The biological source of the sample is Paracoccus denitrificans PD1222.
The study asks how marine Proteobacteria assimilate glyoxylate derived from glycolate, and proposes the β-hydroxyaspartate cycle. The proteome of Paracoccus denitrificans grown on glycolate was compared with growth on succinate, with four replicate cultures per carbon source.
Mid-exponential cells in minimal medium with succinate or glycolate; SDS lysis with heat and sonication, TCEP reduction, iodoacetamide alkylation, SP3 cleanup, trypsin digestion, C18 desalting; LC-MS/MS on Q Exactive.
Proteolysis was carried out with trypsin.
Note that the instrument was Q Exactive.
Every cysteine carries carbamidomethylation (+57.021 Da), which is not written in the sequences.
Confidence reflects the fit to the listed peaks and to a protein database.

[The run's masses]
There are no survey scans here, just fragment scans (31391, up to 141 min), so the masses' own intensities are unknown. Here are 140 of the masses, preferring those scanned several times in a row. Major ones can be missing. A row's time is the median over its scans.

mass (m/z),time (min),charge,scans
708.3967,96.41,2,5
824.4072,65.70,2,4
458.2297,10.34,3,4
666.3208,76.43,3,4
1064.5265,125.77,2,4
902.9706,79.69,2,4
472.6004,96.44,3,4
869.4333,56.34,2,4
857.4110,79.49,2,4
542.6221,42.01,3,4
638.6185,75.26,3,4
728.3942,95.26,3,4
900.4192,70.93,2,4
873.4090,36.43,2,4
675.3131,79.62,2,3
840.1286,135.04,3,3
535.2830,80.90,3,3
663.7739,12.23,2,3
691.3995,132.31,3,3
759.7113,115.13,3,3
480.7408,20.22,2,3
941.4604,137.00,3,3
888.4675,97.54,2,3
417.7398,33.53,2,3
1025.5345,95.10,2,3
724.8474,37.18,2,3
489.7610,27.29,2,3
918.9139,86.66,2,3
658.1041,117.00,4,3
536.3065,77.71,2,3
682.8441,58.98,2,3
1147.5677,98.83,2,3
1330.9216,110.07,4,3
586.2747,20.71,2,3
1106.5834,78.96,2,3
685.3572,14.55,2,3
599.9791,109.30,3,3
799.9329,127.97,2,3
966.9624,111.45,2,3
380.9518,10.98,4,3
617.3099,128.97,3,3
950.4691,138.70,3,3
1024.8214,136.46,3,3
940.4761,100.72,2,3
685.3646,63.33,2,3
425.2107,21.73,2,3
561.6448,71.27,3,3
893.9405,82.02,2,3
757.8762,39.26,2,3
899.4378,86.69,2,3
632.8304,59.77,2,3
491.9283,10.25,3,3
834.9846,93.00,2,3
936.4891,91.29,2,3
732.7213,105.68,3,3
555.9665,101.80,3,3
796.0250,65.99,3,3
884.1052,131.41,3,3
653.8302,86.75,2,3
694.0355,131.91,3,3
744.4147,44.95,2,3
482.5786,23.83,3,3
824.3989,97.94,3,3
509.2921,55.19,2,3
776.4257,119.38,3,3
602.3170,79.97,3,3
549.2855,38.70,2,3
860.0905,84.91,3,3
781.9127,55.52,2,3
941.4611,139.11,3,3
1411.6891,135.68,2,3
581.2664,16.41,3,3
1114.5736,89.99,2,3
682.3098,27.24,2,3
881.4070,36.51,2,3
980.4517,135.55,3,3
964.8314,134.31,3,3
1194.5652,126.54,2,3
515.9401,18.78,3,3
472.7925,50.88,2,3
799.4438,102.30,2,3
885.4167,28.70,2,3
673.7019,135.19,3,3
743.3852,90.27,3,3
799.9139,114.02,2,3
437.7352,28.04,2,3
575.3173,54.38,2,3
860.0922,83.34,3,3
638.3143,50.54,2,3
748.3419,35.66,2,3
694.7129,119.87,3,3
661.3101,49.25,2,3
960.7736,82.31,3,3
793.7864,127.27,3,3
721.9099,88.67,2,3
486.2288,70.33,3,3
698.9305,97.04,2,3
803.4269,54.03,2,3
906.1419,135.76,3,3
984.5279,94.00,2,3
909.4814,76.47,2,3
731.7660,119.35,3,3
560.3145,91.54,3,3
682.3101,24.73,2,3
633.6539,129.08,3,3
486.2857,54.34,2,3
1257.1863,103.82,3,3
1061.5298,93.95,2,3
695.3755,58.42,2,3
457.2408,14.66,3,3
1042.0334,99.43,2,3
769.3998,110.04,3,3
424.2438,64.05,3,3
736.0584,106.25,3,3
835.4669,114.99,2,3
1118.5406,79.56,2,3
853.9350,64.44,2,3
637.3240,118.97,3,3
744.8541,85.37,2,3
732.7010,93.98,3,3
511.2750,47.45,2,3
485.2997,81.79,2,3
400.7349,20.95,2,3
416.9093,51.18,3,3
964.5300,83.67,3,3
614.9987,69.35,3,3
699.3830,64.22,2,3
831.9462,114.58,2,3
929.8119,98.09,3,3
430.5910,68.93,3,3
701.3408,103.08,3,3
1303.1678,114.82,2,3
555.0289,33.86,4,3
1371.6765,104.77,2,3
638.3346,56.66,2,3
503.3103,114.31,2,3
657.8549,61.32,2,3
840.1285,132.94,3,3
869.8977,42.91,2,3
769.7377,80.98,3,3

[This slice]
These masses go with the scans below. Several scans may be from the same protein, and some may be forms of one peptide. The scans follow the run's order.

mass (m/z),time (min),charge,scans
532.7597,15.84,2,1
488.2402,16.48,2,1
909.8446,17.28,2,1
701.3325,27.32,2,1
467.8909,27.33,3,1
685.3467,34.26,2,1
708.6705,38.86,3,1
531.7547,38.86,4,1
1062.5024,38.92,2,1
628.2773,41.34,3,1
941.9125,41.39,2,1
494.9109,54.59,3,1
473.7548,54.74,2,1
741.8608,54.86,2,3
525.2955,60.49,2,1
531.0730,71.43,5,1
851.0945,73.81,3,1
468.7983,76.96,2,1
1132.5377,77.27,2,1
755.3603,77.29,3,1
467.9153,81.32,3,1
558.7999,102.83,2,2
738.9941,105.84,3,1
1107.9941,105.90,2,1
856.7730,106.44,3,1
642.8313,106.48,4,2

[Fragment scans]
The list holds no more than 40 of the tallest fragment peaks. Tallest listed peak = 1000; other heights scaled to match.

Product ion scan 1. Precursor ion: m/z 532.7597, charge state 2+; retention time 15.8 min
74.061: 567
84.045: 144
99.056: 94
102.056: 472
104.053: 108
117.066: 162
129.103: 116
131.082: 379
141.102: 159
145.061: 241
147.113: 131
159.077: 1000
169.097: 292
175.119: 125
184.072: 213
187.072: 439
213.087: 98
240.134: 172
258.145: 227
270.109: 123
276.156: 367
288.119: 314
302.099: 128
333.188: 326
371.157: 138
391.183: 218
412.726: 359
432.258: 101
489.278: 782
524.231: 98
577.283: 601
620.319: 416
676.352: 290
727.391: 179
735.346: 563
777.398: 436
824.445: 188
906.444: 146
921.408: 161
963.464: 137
Labelled peaks: 147.113 = y1 +K, 276.156 = y2 +E, 391.183 = y3 +D, 577.283 = y5 +SV, 676.352 = y6 +V, 777.398 = y7 +T, 906.444 = y8 +E, 963.464 = y9 +G, 159.077 = b2 +TG, 288.119 = b3 +E, 129.103 = y1-H2O, 258.145 = y2-H2O, 270.109 = b3-H2O, 371.157 = b4-H2O, 74.061 = a1, 131.082 = a2, 187.072 = internal GE, 84.045 = imm E-H2O, 102.056 = imm E
Rank 1: TGETVSVDEK
Reliability: secure, 99%
Lower-ranked matches: none
From: Integration host factor subunit beta (ihfB, A1B8K9)
Probable co-eluting peptide: GSGEDMGVSAR, charge 2, m/z 533.23; its peaks: 145.061 = b2, 175.119 = y1, 333.188 = y3, 432.258 = y4, 489.278 = y5, 620.319 = y6, 735.346 = y7, 921.408 = y9

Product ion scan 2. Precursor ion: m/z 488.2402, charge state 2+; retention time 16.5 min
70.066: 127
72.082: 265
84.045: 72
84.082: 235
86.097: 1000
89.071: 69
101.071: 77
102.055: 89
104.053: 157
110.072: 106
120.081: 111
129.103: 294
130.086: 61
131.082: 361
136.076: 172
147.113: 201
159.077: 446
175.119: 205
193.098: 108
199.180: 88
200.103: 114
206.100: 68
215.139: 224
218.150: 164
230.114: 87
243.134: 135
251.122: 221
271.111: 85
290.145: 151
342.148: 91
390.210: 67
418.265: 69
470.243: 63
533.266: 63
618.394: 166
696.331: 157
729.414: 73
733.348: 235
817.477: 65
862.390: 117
Labelled peaks: 175.119 = y1 +R, 390.210 = y3 +QS, 733.348 = y6 +DID, 862.390 = y7 +E, 243.134 = b2 +IE, 215.139 = a2, 84.045 = imm E-H2O, 86.097 = imm L/I, 101.071 = imm Q, 102.055 = imm E
Rank 1: IEDIDQSR
Reliability: secure, 98%
Lower-ranked matches: none
From: Glutamyl-tRNA synthetase, class Ic (Pden_4079, A1B9F1)

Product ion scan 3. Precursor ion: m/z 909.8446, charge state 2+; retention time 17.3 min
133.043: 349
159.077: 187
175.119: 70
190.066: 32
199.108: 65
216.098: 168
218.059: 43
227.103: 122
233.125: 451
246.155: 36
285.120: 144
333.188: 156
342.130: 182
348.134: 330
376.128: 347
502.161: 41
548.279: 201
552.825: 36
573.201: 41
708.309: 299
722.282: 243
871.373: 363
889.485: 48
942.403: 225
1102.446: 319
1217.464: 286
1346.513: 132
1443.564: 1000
Labelled peaks: 175.119 = y1 +R, 246.155 = y2 +A, 333.188 = y3 +S, 548.279 = y5 +SQ, 708.309 = y6 +C, 871.373 = y7 +Y, 942.403 = y8 +A, 1102.446 = y9 +C, 1217.464 = y10 +D, 1346.513 = y11 +E, 1443.564 = y12 +P, 722.282 = y12^2, 159.077 = b2 +TG, 216.098 = b3 +G, 376.128 = b4 +C, 348.134 = a4, 190.066 = internal GC-CO, 199.108 = internal PE-CO, 218.059 = internal GC, 227.103 = internal PE, 342.130 = internal PED, 502.161 = internal CPED, 573.201 = internal PEDCA, 133.043 = imm C(cam)
Rank 1: TGGCPEDCAYCSQSAR
Reliability: secure, 99%
Lower-ranked matches: none
From: Biotin synthase 2 (bioB2, A1B656)

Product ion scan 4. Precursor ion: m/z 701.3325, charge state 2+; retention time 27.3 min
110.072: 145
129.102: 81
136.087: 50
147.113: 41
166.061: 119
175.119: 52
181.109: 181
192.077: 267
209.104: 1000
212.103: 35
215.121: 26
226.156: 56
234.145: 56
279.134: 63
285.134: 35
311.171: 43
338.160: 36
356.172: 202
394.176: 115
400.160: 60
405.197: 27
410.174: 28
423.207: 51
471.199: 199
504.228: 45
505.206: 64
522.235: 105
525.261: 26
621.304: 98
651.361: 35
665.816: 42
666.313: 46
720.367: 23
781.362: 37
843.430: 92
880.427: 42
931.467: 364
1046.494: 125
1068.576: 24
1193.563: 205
Labelled peaks: 147.113 = y1 +K, 234.145 = y2 +S, 394.176 = y3 +C, 522.235 = y4 +Q, 621.304 = y5 +V, 720.367 = y6 +V, 931.467 = y8 +PN, 1046.494 = y9 +D, 1193.563 = y10 +F, 665.816 = y11^2 +H, 209.104 = b2 +AH, 356.172 = b3 +F, 471.199 = b4 +D, 781.362 = b7 +PNV, 880.427 = b8 +V, 129.102 = y1-H2O, 504.228 = y4-H2O, 505.206 = y4-NH3, 338.160 = b3-H2O, 181.109 = a2, 212.103 = internal PN, 285.134 = internal HF, 311.171 = internal PNV, 400.160 = internal HFD, 110.072 = imm H, 666.313 = y11^2 M+1
Rank 1: AHFDPNVVQCSK
Reliability: secure, 99%
Lower-ranked matches: none
From: Biotin synthase 2 (bioB2, A1B656)

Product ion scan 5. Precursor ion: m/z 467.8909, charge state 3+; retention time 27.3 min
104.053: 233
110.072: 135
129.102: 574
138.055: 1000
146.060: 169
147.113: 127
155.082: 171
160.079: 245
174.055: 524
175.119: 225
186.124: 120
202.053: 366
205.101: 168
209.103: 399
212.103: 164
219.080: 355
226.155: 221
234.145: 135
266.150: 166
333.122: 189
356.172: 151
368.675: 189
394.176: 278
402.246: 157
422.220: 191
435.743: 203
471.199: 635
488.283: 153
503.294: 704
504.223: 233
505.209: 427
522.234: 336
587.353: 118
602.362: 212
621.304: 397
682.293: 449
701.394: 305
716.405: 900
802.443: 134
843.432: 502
Same neutral mass as scan 4, in a different charge state and at about the same time. Recurring here: that scan's b2, b3, b4, y1, y2, y3, y4 and y5.
Labelled peaks: 147.113 = y1 +K, 234.145 = y2 +S, 394.176 = y3 +C, 522.234 = y4 +Q, 621.304 = y5 +V, 209.103 = b2 +AH, 356.172 = b3 +F, 471.199 = b4 +D, 682.293 = b6 +PN, 129.102 = y1-H2O, 504.223 = y4-H2O, 505.209 = y4-NH3, 110.072 = imm H
Rank 1: AHFDPNVVQCSK
Reliability: secure, 99%
Lower-ranked matches: none
From: Biotin synthase 2 (bioB2, A1B656)
Probable co-eluting peptide: MTNVELAR, charge 2, m/z 467.24; its peaks: 175.119 = y1, 488.283 = y4, 587.353 = y5, 701.394 = y6, 802.443 = y7

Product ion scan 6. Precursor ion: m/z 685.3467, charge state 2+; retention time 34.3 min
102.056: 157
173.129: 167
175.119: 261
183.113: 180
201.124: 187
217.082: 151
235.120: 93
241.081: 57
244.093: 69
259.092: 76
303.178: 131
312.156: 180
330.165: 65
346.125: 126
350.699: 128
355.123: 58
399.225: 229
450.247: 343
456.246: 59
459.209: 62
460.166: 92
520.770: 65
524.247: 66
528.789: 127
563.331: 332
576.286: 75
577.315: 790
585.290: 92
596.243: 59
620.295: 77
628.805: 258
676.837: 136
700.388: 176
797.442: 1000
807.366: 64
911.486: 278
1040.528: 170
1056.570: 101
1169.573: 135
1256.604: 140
Labelled peaks: 175.119 = y1 +R, 303.178 = y2 +Q, 450.247 = y3 +F, 563.331 = y4 +L, 700.388 = y5 +H, 350.699 = y5^2, 797.442 = y6 +P, 399.225 = y6^2, 911.486 = y7 +N, 456.246 = y7^2, 1040.528 = y8 +E, 520.770 = y8^2, 1169.573 = y9 +E, 585.290 = y9^2, 1256.604 = y10 +S, 628.805 = y10^2, 201.124 = b2 +IS, 330.165 = b3 +E, 459.209 = b4 +E, 807.366 = b7 +NPH, 576.286 = y9-H2O^2, 620.295 = y10-NH3^2, 183.113 = b2-H2O, 312.156 = b3-H2O, 173.129 = a2, 676.837 = p-NH3^2, 217.082 = internal SE, 235.120 = internal PH, 241.081 = internal EE-H2O, 244.093 = internal EN, 259.092 = internal EE, 346.125 = internal SEE, 460.166 = internal SEEN, 102.056 = imm E
Rank 1: ISEENPHLFQR
Reliability: secure, 99%
Lower-ranked matches: none
From: Integration host factor subunit beta (ihfB, A1B8K9)

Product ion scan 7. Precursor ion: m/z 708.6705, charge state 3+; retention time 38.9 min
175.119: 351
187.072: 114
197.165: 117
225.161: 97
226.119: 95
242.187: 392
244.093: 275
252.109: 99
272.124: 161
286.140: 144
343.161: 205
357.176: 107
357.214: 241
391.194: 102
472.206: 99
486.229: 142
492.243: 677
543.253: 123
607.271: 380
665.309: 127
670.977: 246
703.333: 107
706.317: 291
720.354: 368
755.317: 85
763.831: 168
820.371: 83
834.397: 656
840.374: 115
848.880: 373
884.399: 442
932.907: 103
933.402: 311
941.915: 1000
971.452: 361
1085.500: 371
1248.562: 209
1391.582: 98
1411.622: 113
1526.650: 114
Labelled peaks: 175.119 = y1 +R, 391.194 = y3 +SE, 492.243 = y4 +T, 607.271 = y5 +D, 720.354 = y6 +I, 834.397 = y7 +N, 971.452 = y8 +H, 486.229 = y8^2, 1085.500 = y9 +N, 543.253 = y9^2, 1248.562 = y10 +Y, 1411.622 = y11 +Y, 706.317 = y11^2, 1526.650 = y12 +D, 763.831 = y12^2, 820.371 = y13^2 +L, 848.880 = y14^2 +G, 884.399 = y15^2 +A, 941.915 = y16^2 +D, 670.977 = y17^3 +K, 242.187 = b2 +LK, 357.214 = b3 +D, 703.333 = y6-NH3, 755.317 = y12-NH3^2, 840.374 = y14-NH3^2, 932.907 = y16-H2O^2, 933.402 = y16-NH3^2, 225.161 = b2-NH3, 187.072 = internal DA, 244.093 = internal DAG, 252.109 = internal NH, 286.140 = internal GLD, 343.161 = internal NID, 357.176 = internal DAGL
Rank 1: LKDAGLDYYNHNIDTSER
Reliability: secure, 99%
Lower-ranked matches: none
From: Biotin synthase 2 (bioB2, A1B656)

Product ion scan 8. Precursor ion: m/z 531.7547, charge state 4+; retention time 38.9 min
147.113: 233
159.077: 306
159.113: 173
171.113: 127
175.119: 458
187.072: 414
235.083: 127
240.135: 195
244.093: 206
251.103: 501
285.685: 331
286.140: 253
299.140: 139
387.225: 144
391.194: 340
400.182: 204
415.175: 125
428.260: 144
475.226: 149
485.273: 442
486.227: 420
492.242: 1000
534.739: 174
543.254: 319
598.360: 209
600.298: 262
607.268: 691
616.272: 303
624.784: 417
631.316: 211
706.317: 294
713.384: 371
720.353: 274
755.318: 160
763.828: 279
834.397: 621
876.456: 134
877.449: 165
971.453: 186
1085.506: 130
The same neutral mass as scan 7, in a different charge state and at about the same time. The peaks in common include scan 7's y6, y7, y8, y8^2, y9, y9^2, y11^2 and y12^2.
Labelled peaks: 175.119 = y1 +R, 391.194 = y3 +SE, 492.242 = y4 +T, 607.268 = y5 +D, 720.353 = y6 +I, 834.397 = y7 +N, 971.453 = y8 +H, 486.227 = y8^2, 1085.506 = y9 +N, 543.254 = y9^2, 624.784 = y10^2 +Y, 706.317 = y11^2 +Y, 763.828 = y12^2 +D, 485.273 = b5, 598.360 = b6 +L, 713.384 = b7 +D, 876.456 = b8 +Y, 534.739 = y9-NH3^2, 616.272 = y10-NH3^2, 755.318 = y12-NH3^2, 159.077 = internal DA-CO, 171.113 = internal GL, 187.072 = internal DA, 244.093 = internal DAG, 286.140 = internal GLD, 415.175 = internal YNH
Rank 1: LKDAGLDYYNHNIDTSER
Reliability: secure, 99%
Lower-ranked matches: none
From: Biotin synthase 2 (bioB2, A1B656)

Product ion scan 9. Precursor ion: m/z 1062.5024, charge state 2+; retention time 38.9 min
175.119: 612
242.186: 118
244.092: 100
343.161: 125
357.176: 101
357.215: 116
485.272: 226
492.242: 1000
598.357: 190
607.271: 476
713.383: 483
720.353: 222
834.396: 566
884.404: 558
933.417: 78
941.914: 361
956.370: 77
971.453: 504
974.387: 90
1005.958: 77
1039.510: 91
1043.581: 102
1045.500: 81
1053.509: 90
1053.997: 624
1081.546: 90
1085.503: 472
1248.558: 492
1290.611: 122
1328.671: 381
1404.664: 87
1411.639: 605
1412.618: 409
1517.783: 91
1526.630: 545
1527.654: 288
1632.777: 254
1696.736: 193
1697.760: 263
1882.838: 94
The same neutral mass as scan 8, in a different charge state and at about the same time. Shared peaks include scan 8's b7, y1, y4, y5, y6, y7, y8 and y9.
Labelled peaks: 175.119 = y1 +R, 492.242 = y4 +TSE, 607.271 = y5 +D, 720.353 = y6 +I, 834.396 = y7 +N, 971.453 = y8 +H, 1085.503 = y9 +N, 1248.558 = y10 +Y, 1411.639 = y11 +Y, 1526.630 = y12 +D, 1696.736 = y14 +GL, 884.404 = y15^2 +A, 1882.838 = y16 +D, 941.914 = y16^2, 1005.958 = y17^2 +K, 242.186 = b2 +LK, 357.215 = b3 +D, 485.272 = b5 +AG, 598.357 = b6 +L, 713.383 = b7 +D, 1039.510 = b9 +YY, 1290.611 = b11 +NH, 1404.664 = b12 +N, 1632.777 = b14 +ID, 933.417 = y16-NH3^2, 1053.509 = p-H2O^2, 1053.997 = p-NH3^2, 244.092 = internal DAG, 343.161 = internal NID, 357.176 = internal DAGL
Rank 1: LKDAGLDYYNHNIDTSER
Reliability: secure, 99%
Lower-ranked matches: none
From: Biotin synthase 2 (bioB2, A1B656)

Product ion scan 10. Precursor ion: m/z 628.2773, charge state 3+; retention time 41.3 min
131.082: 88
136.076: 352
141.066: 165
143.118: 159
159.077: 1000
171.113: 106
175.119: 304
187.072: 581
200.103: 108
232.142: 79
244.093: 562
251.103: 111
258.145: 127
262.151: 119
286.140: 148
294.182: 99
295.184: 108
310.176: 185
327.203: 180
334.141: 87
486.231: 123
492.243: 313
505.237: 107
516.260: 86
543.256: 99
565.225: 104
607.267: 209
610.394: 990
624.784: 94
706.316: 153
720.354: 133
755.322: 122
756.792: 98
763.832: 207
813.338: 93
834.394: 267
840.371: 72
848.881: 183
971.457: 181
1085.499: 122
Against scan 7, this peptide measures about 241.18 Da lighter. Shared peaks include that scan's y7, y8, y8^2, y9, y9^2, y11^2, y12^2 and y14^2.
Labelled peaks: 175.119 = y1 +R, 492.243 = y4 +TSE, 607.267 = y5 +D, 720.354 = y6 +I, 834.394 = y7 +N, 971.457 = y8 +H, 486.231 = y8^2, 1085.499 = y9 +N, 543.256 = y9^2, 624.784 = y10^2 +Y, 706.316 = y11^2 +Y, 763.832 = y12^2 +D, 848.881 = y14^2 +GL, 187.072 = b2 +DA, 244.093 = b3 +G, 755.322 = y12-NH3^2, 840.371 = y14-NH3^2, 159.077 = a2, 143.118 = internal GL-CO, 171.113 = internal GL, 286.140 = internal GLD, 136.076 = imm Y
Rank 1: DAGLDYYNHNIDTSER
Reliability: secure, 99%
Lower-ranked matches: none
From: Biotin synthase 2 (bioB2, A1B656)

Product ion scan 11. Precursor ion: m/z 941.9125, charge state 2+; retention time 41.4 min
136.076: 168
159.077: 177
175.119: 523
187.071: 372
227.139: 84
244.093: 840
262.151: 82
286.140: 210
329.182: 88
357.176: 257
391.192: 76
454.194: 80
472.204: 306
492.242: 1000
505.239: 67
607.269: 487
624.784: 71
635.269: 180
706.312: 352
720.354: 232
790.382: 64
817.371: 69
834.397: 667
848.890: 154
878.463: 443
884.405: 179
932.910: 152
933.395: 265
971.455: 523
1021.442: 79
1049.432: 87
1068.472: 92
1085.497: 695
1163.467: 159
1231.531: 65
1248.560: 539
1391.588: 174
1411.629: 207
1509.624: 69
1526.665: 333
Same neutral mass as scan 10, in a different charge state and at about the same time. Recurring here: scan 10's y5, y6, y7, y8, y9, y10^2, y11^2 and y14^2.
Labelled peaks: 175.119 = y1 +R, 391.192 = y3 +SE, 492.242 = y4 +T, 607.269 = y5 +D, 720.354 = y6 +I, 834.397 = y7 +N, 971.455 = y8 +H, 1085.497 = y9 +N, 1248.560 = y10 +Y, 624.784 = y10^2, 1411.629 = y11 +Y, 706.312 = y11^2, 1526.665 = y12 +D, 848.890 = y14^2 +GL, 884.405 = y15^2 +A, 187.071 = b2 +DA, 244.093 = b3 +G, 357.176 = b4 +L, 472.204 = b5 +D, 635.269 = b6 +Y, 1049.432 = b9 +YNH, 1163.467 = b10 +N, 1391.588 = b12 +ID, 817.371 = y7-NH3, 1068.472 = y9-NH3, 1231.531 = y10-NH3, 1509.624 = y12-NH3, 454.194 = b5-H2O, 159.077 = a2, 329.182 = a4, 1021.442 = a9, 932.910 = p-H2O^2, 933.395 = p-NH3^2, 286.140 = internal GLD, 136.076 = imm Y
Rank 1: DAGLDYYNHNIDTSER
Reliability: secure, 99%
Lower-ranked matches: none
From: Biotin synthase 2 (bioB2, A1B656)

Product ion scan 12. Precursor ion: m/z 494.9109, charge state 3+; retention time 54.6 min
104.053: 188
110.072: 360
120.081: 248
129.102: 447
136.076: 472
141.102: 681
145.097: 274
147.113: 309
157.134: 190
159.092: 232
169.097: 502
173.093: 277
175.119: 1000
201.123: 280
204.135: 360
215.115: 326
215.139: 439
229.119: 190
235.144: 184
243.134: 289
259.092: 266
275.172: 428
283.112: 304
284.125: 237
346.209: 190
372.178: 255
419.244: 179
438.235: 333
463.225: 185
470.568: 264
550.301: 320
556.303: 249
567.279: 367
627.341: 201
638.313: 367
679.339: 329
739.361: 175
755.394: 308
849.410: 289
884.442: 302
Labelled peaks: 147.113 = y1 +K, 204.135 = y2 +G, 275.172 = y3 +A, 438.235 = y4 +Y, 567.279 = y5 +E, 638.313 = y6 +A, 739.361 = y7 +T, 243.134 = b2 +IE, 372.178 = b3 +E, 129.102 = y1-H2O, 849.410 = y9-H2O, 215.139 = a2, 104.053 = imm M, 136.076 = imm Y
Rank 1: IEEMLGATAEYAGK
Reliability: secure, 99%
Lower-ranked matches: none
From: Enolase (eno, A1B9D2)
Probable co-eluting peptide: APADLEEGAAHLMR, charge 3, m/z 494.25; its peaks: 169.097 = b2, 175.119 = y1, 419.244 = y3, 556.303 = y4, 627.341 = y5, 755.394 = y7, 884.442 = y8

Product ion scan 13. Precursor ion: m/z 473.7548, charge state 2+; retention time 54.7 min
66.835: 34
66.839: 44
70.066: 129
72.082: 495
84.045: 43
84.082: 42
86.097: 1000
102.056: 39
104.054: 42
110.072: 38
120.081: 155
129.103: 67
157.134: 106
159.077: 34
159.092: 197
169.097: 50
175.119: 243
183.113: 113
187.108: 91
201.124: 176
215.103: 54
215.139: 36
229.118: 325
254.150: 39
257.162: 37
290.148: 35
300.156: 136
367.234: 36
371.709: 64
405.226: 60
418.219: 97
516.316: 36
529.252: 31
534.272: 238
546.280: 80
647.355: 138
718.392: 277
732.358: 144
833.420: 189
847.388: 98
Labelled peaks: 175.119 = y1 +R, 405.226 = y3 +MV, 534.272 = y4 +E, 647.355 = y5 +I, 718.392 = y6 +A, 833.420 = y7 +D, 229.118 = b2 +LD, 300.156 = b3 +A, 257.162 = y2-NH3, 201.124 = a2, 72.082 = imm V, 84.045 = imm E-H2O, 86.097 = imm L/I, 102.056 = imm E, 104.054 = imm M
Rank 1: LDAIEMVR
Reliability: secure, 99%
Lower-ranked matches: none
From: Biotin synthase 2 (bioB2, A1B656)
Probable co-eluting peptide: VDWQGWR, charge 2, m/z 473.73; its peaks: 215.103 = b2, 418.219 = y3, 546.280 = y4, 732.358 = y5, 847.388 = y6

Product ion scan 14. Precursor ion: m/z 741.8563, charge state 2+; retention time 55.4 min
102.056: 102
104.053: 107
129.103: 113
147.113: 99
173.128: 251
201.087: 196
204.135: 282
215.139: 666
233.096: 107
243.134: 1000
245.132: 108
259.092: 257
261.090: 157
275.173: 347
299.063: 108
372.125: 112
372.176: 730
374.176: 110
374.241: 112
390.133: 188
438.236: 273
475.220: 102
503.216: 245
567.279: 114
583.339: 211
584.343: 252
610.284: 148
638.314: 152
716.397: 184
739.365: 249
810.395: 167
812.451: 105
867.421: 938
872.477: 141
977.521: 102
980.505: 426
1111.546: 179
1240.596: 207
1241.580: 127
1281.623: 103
Same neutral mass as scan 12, at another charge. The peaks in common include that scan's b3, y1, y2, y3, y4, y5, y6 and y7.
Labelled peaks: 147.113 = y1 +K, 204.135 = y2 +G, 275.173 = y3 +A, 438.236 = y4 +Y, 567.279 = y5 +E, 638.314 = y6 +A, 739.365 = y7 +T, 810.395 = y8 +A, 867.421 = y9 +G, 980.505 = y10 +L, 1111.546 = y11 +M, 1240.596 = y12 +E, 243.134 = b2 +IE, 372.176 = b3 +E, 503.216 = b4 +M, 129.103 = y1-H2O, 215.139 = a2, 475.220 = a4, 201.087 = internal AE, 233.096 = internal EM-CO, 245.132 = internal ML, 259.092 = internal EE, 261.090 = internal EM, 372.125 = internal EEM-H2O, 374.176 = internal EML, 390.133 = internal EEM, 102.056 = imm E, 104.053 = imm M
Rank 1: IEEMLGATAEYAGK
Reliability: probable, 90%
Lower-ranked matches: none
From: Enolase (eno, A1B9D2)

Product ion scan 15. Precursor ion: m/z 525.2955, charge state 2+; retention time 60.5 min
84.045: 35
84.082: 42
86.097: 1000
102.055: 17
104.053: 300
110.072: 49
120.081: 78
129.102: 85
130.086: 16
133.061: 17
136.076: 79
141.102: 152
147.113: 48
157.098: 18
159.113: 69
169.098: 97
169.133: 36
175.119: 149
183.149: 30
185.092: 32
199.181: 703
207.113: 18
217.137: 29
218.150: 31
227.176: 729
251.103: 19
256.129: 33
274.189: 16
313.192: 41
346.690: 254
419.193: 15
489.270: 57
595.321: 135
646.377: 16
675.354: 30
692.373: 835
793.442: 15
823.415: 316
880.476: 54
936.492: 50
Labelled peaks: 175.119 = y1 +R, 274.189 = y2 +V, 595.321 = y5 +ASY, 692.373 = y6 +P, 346.690 = y6^2, 823.415 = y7 +M, 936.492 = y8 +L, 227.176 = b2 +IL, 675.354 = y6-NH3, 199.181 = a2, 141.102 = internal PA-CO, 169.098 = internal PA, 251.103 = internal SY, 256.129 = internal PAS, 419.193 = internal PASY, 86.097 = imm L/I, 104.053 = imm M, 136.076 = imm Y
Rank 1: ILMPASYVR
Reliability: secure, 99%
Lower-ranked matches: none
From: Biotin synthase 2 (bioB2, A1B656)

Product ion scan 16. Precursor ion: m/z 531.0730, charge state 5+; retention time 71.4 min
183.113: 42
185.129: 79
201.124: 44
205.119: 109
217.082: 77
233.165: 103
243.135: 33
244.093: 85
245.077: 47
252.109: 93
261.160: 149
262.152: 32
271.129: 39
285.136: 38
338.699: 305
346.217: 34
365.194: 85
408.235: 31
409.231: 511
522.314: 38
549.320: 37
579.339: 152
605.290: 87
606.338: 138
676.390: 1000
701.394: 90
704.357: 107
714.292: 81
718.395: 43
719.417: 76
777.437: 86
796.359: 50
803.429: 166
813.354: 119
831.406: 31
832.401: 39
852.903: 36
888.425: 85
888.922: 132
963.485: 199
Labelled peaks: 409.231 = y3 +PHR, 205.119 = y3^2, 522.314 = y4 +L, 579.339 = y5 +G, 676.390 = y6 +P, 338.699 = y6^2, 777.437 = y7 +T, 185.129 = b2 +AL, 549.320 = b5 +NHL, 606.338 = b6 +G, 719.417 = b7 +L, 963.485 = b9 +DE, 831.406 = b15^2, 888.425 = b16^2 +N, 183.113 = internal VT-H2O, 201.124 = internal VT, 217.082 = internal DE-CO, 244.093 = internal EN, 245.077 = internal DE, 252.109 = internal NH, 285.136 = internal FH, 365.194 = internal LNH, 888.922 = b16^2 M+1
Rank 1: ALNHLGLDEVAFHDENVTPGLPHR
Reliability: secure, 99%
Lower-ranked matches: none
From: Glutamyl-tRNA synthetase, class Ic (Pden_4079, A1B9F1)

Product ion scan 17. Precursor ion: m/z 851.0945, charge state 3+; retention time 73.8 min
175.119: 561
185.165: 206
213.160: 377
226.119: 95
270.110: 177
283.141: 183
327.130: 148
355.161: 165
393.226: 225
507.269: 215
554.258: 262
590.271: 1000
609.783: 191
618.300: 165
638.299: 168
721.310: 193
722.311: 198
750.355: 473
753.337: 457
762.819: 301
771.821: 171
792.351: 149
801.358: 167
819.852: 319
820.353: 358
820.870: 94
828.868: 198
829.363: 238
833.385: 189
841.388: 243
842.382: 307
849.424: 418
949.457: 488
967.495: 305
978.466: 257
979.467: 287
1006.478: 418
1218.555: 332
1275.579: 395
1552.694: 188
Labelled peaks: 175.119 = y1 +R, 590.271 = y5, 753.337 = y6 +Y, 949.457 = y8 +PV, 1006.478 = y9 +G, 1218.555 = y11 +PD, 609.783 = y11^2, 1275.579 = y12 +G, 638.299 = y12^2, 967.495 = b11, 270.110 = internal GPD, 327.130 = internal GPDG, 355.161 = internal PQE, 554.258 = internal PQEGAA
Rank 1: AALSAPQEGAAPVIGPDGPVYPGTCR
Reliability: probable, 90%
Lower-ranked matches: none
From: Glutamyl-tRNA synthetase, class Ic (Pden_4079, A1B9F1)

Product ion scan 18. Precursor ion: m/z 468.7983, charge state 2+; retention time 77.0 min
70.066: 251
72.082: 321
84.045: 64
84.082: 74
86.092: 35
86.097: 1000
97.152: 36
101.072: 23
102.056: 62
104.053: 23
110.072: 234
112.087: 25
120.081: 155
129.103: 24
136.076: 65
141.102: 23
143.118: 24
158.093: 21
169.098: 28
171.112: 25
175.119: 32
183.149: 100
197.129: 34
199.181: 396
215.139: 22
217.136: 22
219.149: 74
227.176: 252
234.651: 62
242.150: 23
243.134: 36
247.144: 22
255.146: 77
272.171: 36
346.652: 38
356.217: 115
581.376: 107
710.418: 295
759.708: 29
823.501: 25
Labelled peaks: 175.119 = y1 +R, 272.171 = y2 +P, 234.651 = y4^2 +PV, 581.376 = y5 +L, 710.418 = y6 +E, 823.501 = y7 +L, 227.176 = b2 +LL, 356.217 = b3 +E, 158.093 = y1-NH3, 255.146 = y2-NH3, 199.181 = a2, 197.129 = internal PV, 215.139 = internal LE-CO, 243.134 = internal LE, 70.066 = imm P, 72.082 = imm V, 84.045 = imm E-H2O, 86.097 = imm L/I, 102.056 = imm E, 112.087 = imm R-NH3
Rank 1: LLELPVPR
Reliability: secure, 99%
Lower-ranked matches: none
From: Glutamyl-tRNA synthetase, class Ic (Pden_4079, A1B9F1)

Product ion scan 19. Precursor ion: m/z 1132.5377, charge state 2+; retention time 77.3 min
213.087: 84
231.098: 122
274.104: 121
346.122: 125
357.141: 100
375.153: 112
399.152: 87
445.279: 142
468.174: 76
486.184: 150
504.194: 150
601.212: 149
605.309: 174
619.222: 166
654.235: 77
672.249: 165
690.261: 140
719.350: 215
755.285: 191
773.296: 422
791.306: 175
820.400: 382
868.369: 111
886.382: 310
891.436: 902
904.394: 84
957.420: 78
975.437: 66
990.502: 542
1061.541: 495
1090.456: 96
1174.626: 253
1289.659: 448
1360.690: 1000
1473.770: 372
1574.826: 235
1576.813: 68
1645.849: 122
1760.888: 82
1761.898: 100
Labelled peaks: 445.279 = y4, 605.309 = y5 +C, 719.350 = y6 +N, 820.400 = y7 +T, 891.436 = y8 +A, 990.502 = y9 +V, 1061.541 = y10 +A, 1174.626 = y11 +L, 1289.659 = y12 +D, 1360.690 = y13 +A, 1473.770 = y14 +I, 1574.826 = y15 +T, 1645.849 = y16 +A, 1760.888 = y17 +D, 274.104 = b3 +SGE, 375.153 = b4 +T, 504.194 = b5 +E, 619.222 = b6 +D, 690.261 = b7 +A, 791.306 = b8 +T, 904.394 = b9 +I, 975.437 = b10 +A, 1090.456 = b11 +D, 357.141 = b4-H2O, 486.184 = b5-H2O, 601.212 = b6-H2O, 672.249 = b7-H2O, 773.296 = b8-H2O, 886.382 = b9-H2O, 957.420 = b10-H2O, 213.087 = internal ET-H2O, 231.098 = internal ET, 346.122 = internal TED, 1761.898 = y17 M+1
Rank 1: SGETEDATIADLAVATNCGQIK
Reliability: secure, 99%
Lower-ranked matches: none
From: Enolase (eno, A1B9D2)

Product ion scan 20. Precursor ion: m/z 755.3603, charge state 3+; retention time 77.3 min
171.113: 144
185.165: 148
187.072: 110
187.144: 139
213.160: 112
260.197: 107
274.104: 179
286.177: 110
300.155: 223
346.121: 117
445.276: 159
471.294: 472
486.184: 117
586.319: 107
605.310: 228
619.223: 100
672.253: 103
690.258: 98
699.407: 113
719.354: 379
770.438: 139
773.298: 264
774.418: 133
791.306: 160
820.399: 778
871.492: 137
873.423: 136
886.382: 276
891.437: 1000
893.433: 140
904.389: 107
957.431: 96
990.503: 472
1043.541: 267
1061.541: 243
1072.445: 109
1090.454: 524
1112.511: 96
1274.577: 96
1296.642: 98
The same neutral mass as scan 19, at another charge and at about the same time. Recurring here: that scan's b11, y4, y5, y6, y7, y8, y9 and y10.
Labelled peaks: 260.197 = y2 +IK, 445.276 = y4 +GQ, 605.310 = y5 +C, 719.354 = y6 +N, 820.399 = y7 +T, 891.437 = y8 +A, 990.503 = y9 +V, 1061.541 = y10 +A, 274.104 = b3 +SGE, 619.223 = b6 +TED, 690.258 = b7 +A, 791.306 = b8 +T, 904.389 = b9 +I, 1090.454 = b11 +AD, 1274.577 = b13 +LA, 873.423 = y8-H2O, 1043.541 = y10-H2O, 486.184 = b5-H2O, 672.253 = b7-H2O, 773.298 = b8-H2O, 886.382 = b9-H2O, 1072.445 = b11-H2O, 171.113 = internal AV, 187.072 = internal GE, 286.177 = internal ATI, 300.155 = internal IAD, 346.121 = internal CGQ
Rank 1: SGETEDATIADLAVATNCGQIK
Reliability: secure, 99%
Lower-ranked matches: none
From: Enolase (eno, A1B9D2)
Probable co-eluting peptide: GNDKFVILGGAM[Oxidation]GDTALDPAGVK, charge 3, m/z 754.72; its peaks: 471.294 = y5, 586.319 = y6, 699.407 = y7, 770.438 = y8, 774.418 = b7, 871.492 = y9

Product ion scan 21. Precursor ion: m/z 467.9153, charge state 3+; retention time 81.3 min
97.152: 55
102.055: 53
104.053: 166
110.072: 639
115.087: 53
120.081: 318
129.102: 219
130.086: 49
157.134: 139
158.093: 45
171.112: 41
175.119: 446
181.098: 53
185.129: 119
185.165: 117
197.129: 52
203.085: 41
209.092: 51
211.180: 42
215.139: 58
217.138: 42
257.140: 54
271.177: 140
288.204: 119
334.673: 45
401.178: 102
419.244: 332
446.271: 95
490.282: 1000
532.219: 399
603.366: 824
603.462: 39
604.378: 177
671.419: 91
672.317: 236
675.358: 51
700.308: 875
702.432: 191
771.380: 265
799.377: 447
Labelled peaks: 175.119 = y1 +R, 288.204 = y2 +I, 419.244 = y3 +M, 490.282 = y4 +A, 603.366 = y5 +L, 702.432 = y6 +V, 401.178 = b3 +ERD, 532.219 = b4 +M, 700.308 = b6 +PA, 799.377 = b7 +V, 158.093 = y1-NH3, 271.177 = y2-NH3, 102.055 = a1, 672.317 = a6, 771.380 = a7, 157.134 = internal LA-CO, 171.112 = internal AV, 185.129 = internal LA, 203.085 = internal AM, 104.053 = imm M
Rank 1: ERDMPAVLAMIR
Reliability: secure, 99%
Lower-ranked matches: none
From: Biotin synthase 2 (bioB2, A1B656)

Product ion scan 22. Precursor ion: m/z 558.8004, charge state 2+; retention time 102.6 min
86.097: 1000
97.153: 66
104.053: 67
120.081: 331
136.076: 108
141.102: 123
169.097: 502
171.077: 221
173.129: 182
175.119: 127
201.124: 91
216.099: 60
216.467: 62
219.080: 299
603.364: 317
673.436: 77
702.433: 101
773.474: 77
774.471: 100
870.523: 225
Compared with scan 21, the neutral mass is about 285.14 Da lighter. Recurring here: that scan's y1, y5 and y6.
Labelled peaks: 175.119 = y1 +R, 603.364 = y5, 702.433 = y6 +V, 773.474 = y7 +A, 870.523 = y8 +P, 219.080 = a2, 141.102 = internal PA-CO, 169.097 = internal PA, 86.097 = imm L/I, 104.053 = imm M
Rank 1: DMPAVLAMIR
Reliability: secure, 99%
Lower-ranked matches: none
From: Biotin synthase 2 (bioB2, A1B656)

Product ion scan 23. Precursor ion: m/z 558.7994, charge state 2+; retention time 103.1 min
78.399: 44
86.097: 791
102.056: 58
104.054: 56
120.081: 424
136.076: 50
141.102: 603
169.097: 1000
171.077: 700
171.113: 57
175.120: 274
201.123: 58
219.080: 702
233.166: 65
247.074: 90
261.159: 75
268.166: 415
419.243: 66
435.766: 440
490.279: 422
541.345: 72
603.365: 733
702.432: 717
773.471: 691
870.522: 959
Same precursor as scan 22. Recurring here: scan 22's y1, y5, y6, y7 and y8.
Labelled peaks: 175.120 = y1 +R, 419.243 = y3 +MI, 490.279 = y4 +A, 603.365 = y5 +L, 702.432 = y6 +V, 773.471 = y7 +A, 870.522 = y8 +P, 435.766 = y8^2, 247.074 = b2 +DM, 219.080 = a2, 141.102 = internal PA-CO, 169.097 = internal PA, 171.113 = internal AV, 268.166 = internal PAV, 86.097 = imm L/I, 104.054 = imm M
Rank 1: DMPAVLAMIR
Reliability: secure, 99%
Lower-ranked matches: none
From: Biotin synthase 2 (bioB2, A1B656)

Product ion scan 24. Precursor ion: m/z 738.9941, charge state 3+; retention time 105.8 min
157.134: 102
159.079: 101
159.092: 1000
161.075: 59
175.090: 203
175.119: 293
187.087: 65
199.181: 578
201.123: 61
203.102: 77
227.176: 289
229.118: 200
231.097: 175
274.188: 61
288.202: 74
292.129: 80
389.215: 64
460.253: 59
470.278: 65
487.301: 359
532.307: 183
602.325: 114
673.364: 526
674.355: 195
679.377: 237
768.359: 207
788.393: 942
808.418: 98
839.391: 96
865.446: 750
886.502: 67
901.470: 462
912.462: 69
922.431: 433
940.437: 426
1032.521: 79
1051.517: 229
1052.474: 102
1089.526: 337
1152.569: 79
Labelled peaks: 175.119 = y1 +R, 288.202 = y2 +L, 487.301 = y4 +QA, 602.325 = y5 +D, 673.364 = y6 +A, 788.393 = y7 +D, 901.470 = y8 +L, 1032.521 = y9 +M, 1089.526 = y10 +G, 470.278 = y4-NH3, 839.391 = y15-H2O^2, 175.090 = a2
Rank 1: AMGMETCMTLGMLDADQALR
Reliability: probable, 90%
Lower-ranked matches: none
From: Biotin synthase 2 (bioB2, A1B656)
Probable co-eluting peptide: LLPPPPYTDATWGEFTNAVK, charge 3, m/z 739.71; its peaks: 227.176 = b2, 532.307 = y5, 679.377 = y6, 808.418 = y7, 865.446 = y8, 1051.517 = y9, 1152.569 = y10

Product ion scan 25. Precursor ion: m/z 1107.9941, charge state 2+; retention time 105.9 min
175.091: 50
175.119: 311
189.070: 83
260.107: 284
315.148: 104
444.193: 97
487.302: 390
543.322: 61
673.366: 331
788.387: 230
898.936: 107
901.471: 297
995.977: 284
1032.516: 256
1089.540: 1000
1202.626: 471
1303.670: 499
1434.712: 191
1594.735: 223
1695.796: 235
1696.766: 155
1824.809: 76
Same neutral mass as scan 24, in a different charge state and at about the same time. The peaks in common include that scan's y1, y4, y6, y7, y8, y9 and y10.
Labelled peaks: 175.119 = y1 +R, 487.302 = y4 +QAL, 673.366 = y6 +AD, 788.387 = y7 +D, 901.471 = y8 +L, 1032.516 = y9 +M, 1089.540 = y10 +G, 1202.626 = y11 +L, 1303.670 = y12 +T, 1434.712 = y13 +M, 1594.735 = y14 +C, 1695.796 = y15 +T, 1824.809 = y16 +E, 260.107 = b3 +AMG, 175.091 = a2, 189.070 = internal MG
Rank 1: AMGMETCMTLGMLDADQALR
Reliability: probable, 90%
Lower-ranked matches: none
From: Biotin synthase 2 (bioB2, A1B656)

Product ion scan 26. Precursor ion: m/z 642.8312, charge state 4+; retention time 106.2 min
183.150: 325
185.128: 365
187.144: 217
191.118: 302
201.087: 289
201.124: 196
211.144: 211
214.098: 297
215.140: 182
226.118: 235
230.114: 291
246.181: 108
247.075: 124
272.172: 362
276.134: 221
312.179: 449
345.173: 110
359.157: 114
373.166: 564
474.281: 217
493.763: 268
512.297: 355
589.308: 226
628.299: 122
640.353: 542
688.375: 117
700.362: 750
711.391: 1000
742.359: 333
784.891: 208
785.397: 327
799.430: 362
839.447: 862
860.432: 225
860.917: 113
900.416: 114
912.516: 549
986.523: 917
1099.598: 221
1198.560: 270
Labelled peaks: 312.179 = y2 +HR, 512.297 = y4 +TV, 640.353 = y5 +Q, 711.391 = y6 +A, 839.447 = y7 +Q, 986.523 = y8 +F, 493.763 = y8^2, 1099.598 = y9 +L, 230.114 = b3 +SAA, 359.157 = b4 +E, 900.416 = b8
Rank 1: SAAEIYHQPLMDLLFQAQTVHR
Reliability: probable, 90%
Lower-ranked matches: none
From: Biotin synthase 2 (bioB2, A1B656)

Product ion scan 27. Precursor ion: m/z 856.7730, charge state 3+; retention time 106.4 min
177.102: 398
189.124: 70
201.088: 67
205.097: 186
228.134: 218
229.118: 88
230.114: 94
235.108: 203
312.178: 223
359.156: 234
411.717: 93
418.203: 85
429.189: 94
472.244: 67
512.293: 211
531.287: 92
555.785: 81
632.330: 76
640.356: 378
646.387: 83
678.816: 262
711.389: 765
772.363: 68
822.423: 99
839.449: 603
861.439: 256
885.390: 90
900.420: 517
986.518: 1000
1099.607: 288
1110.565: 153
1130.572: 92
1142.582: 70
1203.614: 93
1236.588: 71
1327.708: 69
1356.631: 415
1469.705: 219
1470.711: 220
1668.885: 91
The same neutral mass as scan 26, at another charge and at about the same time. Recurring here: that scan's b8, y2, y4, y5, y6, y7, y8 and y9.
Labelled peaks: 312.178 = y2 +HR, 512.293 = y4 +TV, 640.356 = y5 +Q, 711.389 = y6 +A, 839.449 = y7 +Q, 986.518 = y8 +F, 1099.607 = y9 +L, 1327.708 = y11 +DL, 1668.885 = y14 +PLM, 230.114 = b3 +SAA, 359.156 = b4 +E, 472.244 = b5 +I, 772.363 = b7 +YH, 900.420 = b8 +Q, 1110.565 = b10 +PL, 555.785 = b10^2, 1356.631 = b12 +MD, 678.816 = b12^2, 1469.705 = b13 +L, 822.423 = y7-NH3, 411.717 = y7-NH3^2, 201.088 = internal AE, 229.118 = internal DL, 429.189 = internal YHQ, 1470.711 = b13 M+1
Rank 1: SAAEIYHQPLMDLLFQAQTVHR
Reliability: secure, 99%
Lower-ranked matches: none
From: Biotin synthase 2 (bioB2, A1B656)

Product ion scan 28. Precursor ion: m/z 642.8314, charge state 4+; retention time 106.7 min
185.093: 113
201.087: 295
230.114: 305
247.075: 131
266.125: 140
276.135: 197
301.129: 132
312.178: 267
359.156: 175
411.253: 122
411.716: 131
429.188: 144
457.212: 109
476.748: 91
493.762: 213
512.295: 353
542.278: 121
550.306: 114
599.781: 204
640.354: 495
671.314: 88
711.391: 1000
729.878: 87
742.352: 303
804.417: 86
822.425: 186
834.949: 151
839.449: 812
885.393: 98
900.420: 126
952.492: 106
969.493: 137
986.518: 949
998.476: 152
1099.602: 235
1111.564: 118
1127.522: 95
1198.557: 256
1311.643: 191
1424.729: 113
The same neutral mass as scan 27, in a different charge state and at about the same time. Recurring here: scan 27's b8, y2, y4, y5, y6, y7, y8 and y9.
Labelled peaks: 312.178 = y2 +HR, 512.295 = y4 +TV, 640.354 = y5 +Q, 711.391 = y6 +A, 839.449 = y7 +Q, 986.518 = y8 +F, 493.762 = y8^2, 1099.602 = y9 +L, 550.306 = y9^2, 729.878 = y12^2 +MDL, 834.949 = y14^2 +PL, 230.114 = b3 +SAA, 359.156 = b4 +E, 900.420 = b8, 822.425 = y7-NH3, 411.716 = y7-NH3^2, 969.493 = y8-NH3, 201.087 = internal AE, 247.075 = internal MD, 266.125 = internal HQ, 276.135 = internal FQ, 301.129 = internal YH, 429.188 = internal YHQ, 457.212 = internal PLMD
Rank 1: SAAEIYHQPLMDLLFQAQTVHR
Reliability: secure, 99%
Lower-ranked matches: none
From: Biotin synthase 2 (bioB2, A1B656)

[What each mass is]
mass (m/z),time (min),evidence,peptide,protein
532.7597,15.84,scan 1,TGETVSVDEK,ihfB
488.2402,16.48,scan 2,IEDIDQSR,"Glutamyl-tRNA synthetase, class Ic (A1B9F1)"
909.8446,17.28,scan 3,TGGCPEDCAYCSQSAR,bioB2
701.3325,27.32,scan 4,AHFDPNVVQCSK,bioB2
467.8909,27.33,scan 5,AHFDPNVVQCSK,bioB2
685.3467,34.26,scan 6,ISEENPHLFQR,ihfB
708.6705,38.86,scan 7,LKDAGLDYYNHNIDTSER,bioB2
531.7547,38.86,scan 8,LKDAGLDYYNHNIDTSER,bioB2
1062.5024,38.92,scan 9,LKDAGLDYYNHNIDTSER,bioB2
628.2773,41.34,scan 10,DAGLDYYNHNIDTSER,bioB2
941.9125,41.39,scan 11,DAGLDYYNHNIDTSER,bioB2
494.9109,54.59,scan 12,IEEMLGATAEYAGK,eno
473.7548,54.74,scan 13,LDAIEMVR,bioB2
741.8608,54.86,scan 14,IEEMLGATAEYAGK,eno
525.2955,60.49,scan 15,ILMPASYVR,bioB2
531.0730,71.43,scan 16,ALNHLGLDEVAFHDENVTPGLPHR,"Glutamyl-tRNA synthetase, class Ic (A1B9F1)"
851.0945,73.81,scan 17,AALSAPQEGAAPVIGPDGPVYPGTCR,"Glutamyl-tRNA synthetase, class Ic (A1B9F1)"
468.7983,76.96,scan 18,LLELPVPR,"Glutamyl-tRNA synthetase, class Ic (A1B9F1)"
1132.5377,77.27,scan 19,SGETEDATIADLAVATNCGQIK,eno
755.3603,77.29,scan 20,SGETEDATIADLAVATNCGQIK,eno
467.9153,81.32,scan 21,ERDMPAVLAMIR,bioB2
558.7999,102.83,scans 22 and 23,DMPAVLAMIR,bioB2
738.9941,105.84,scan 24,AMGMETCMTLGMLDADQALR,bioB2
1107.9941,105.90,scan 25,AMGMETCMTLGMLDADQALR,bioB2
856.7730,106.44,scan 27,SAAEIYHQPLMDLLFQAQTVHR,bioB2
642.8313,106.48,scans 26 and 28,SAAEIYHQPLMDLLFQAQTVHR,bioB2

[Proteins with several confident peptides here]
- Scans 1 and 6: 2 peptides of Integration host factor subunit beta (ihfB, A1B8K9). These scans cover residues 10-20 and 66-75 of its 95 residues.
- Scans 2, 16, 17 and 18: 4 peptides of Glutamyl-tRNA synthetase, class Ic (Pden_4079, A1B9F1). These scans cover residues 38-45, 104-129, 149-172 and 231-238 of its 281 residues.
- Scans 3, 4, 5, 7, 8, 9, 10, 11, 13, 15, 21, 22, 23, 24, 25, 26, 27 and 28: 10 peptides of Biotin synthase 2 (bioB2, A1B656). These scans cover residues 7-40, 46-61, 103-114, 118-155, 234-241 and 248-256 of its 320 residues.
- Scans 12, 14, 19 and 20: 2 peptides of Enolase (eno, A1B9D2). These scans cover residues 367-388 and 407-420 of its 425 residues.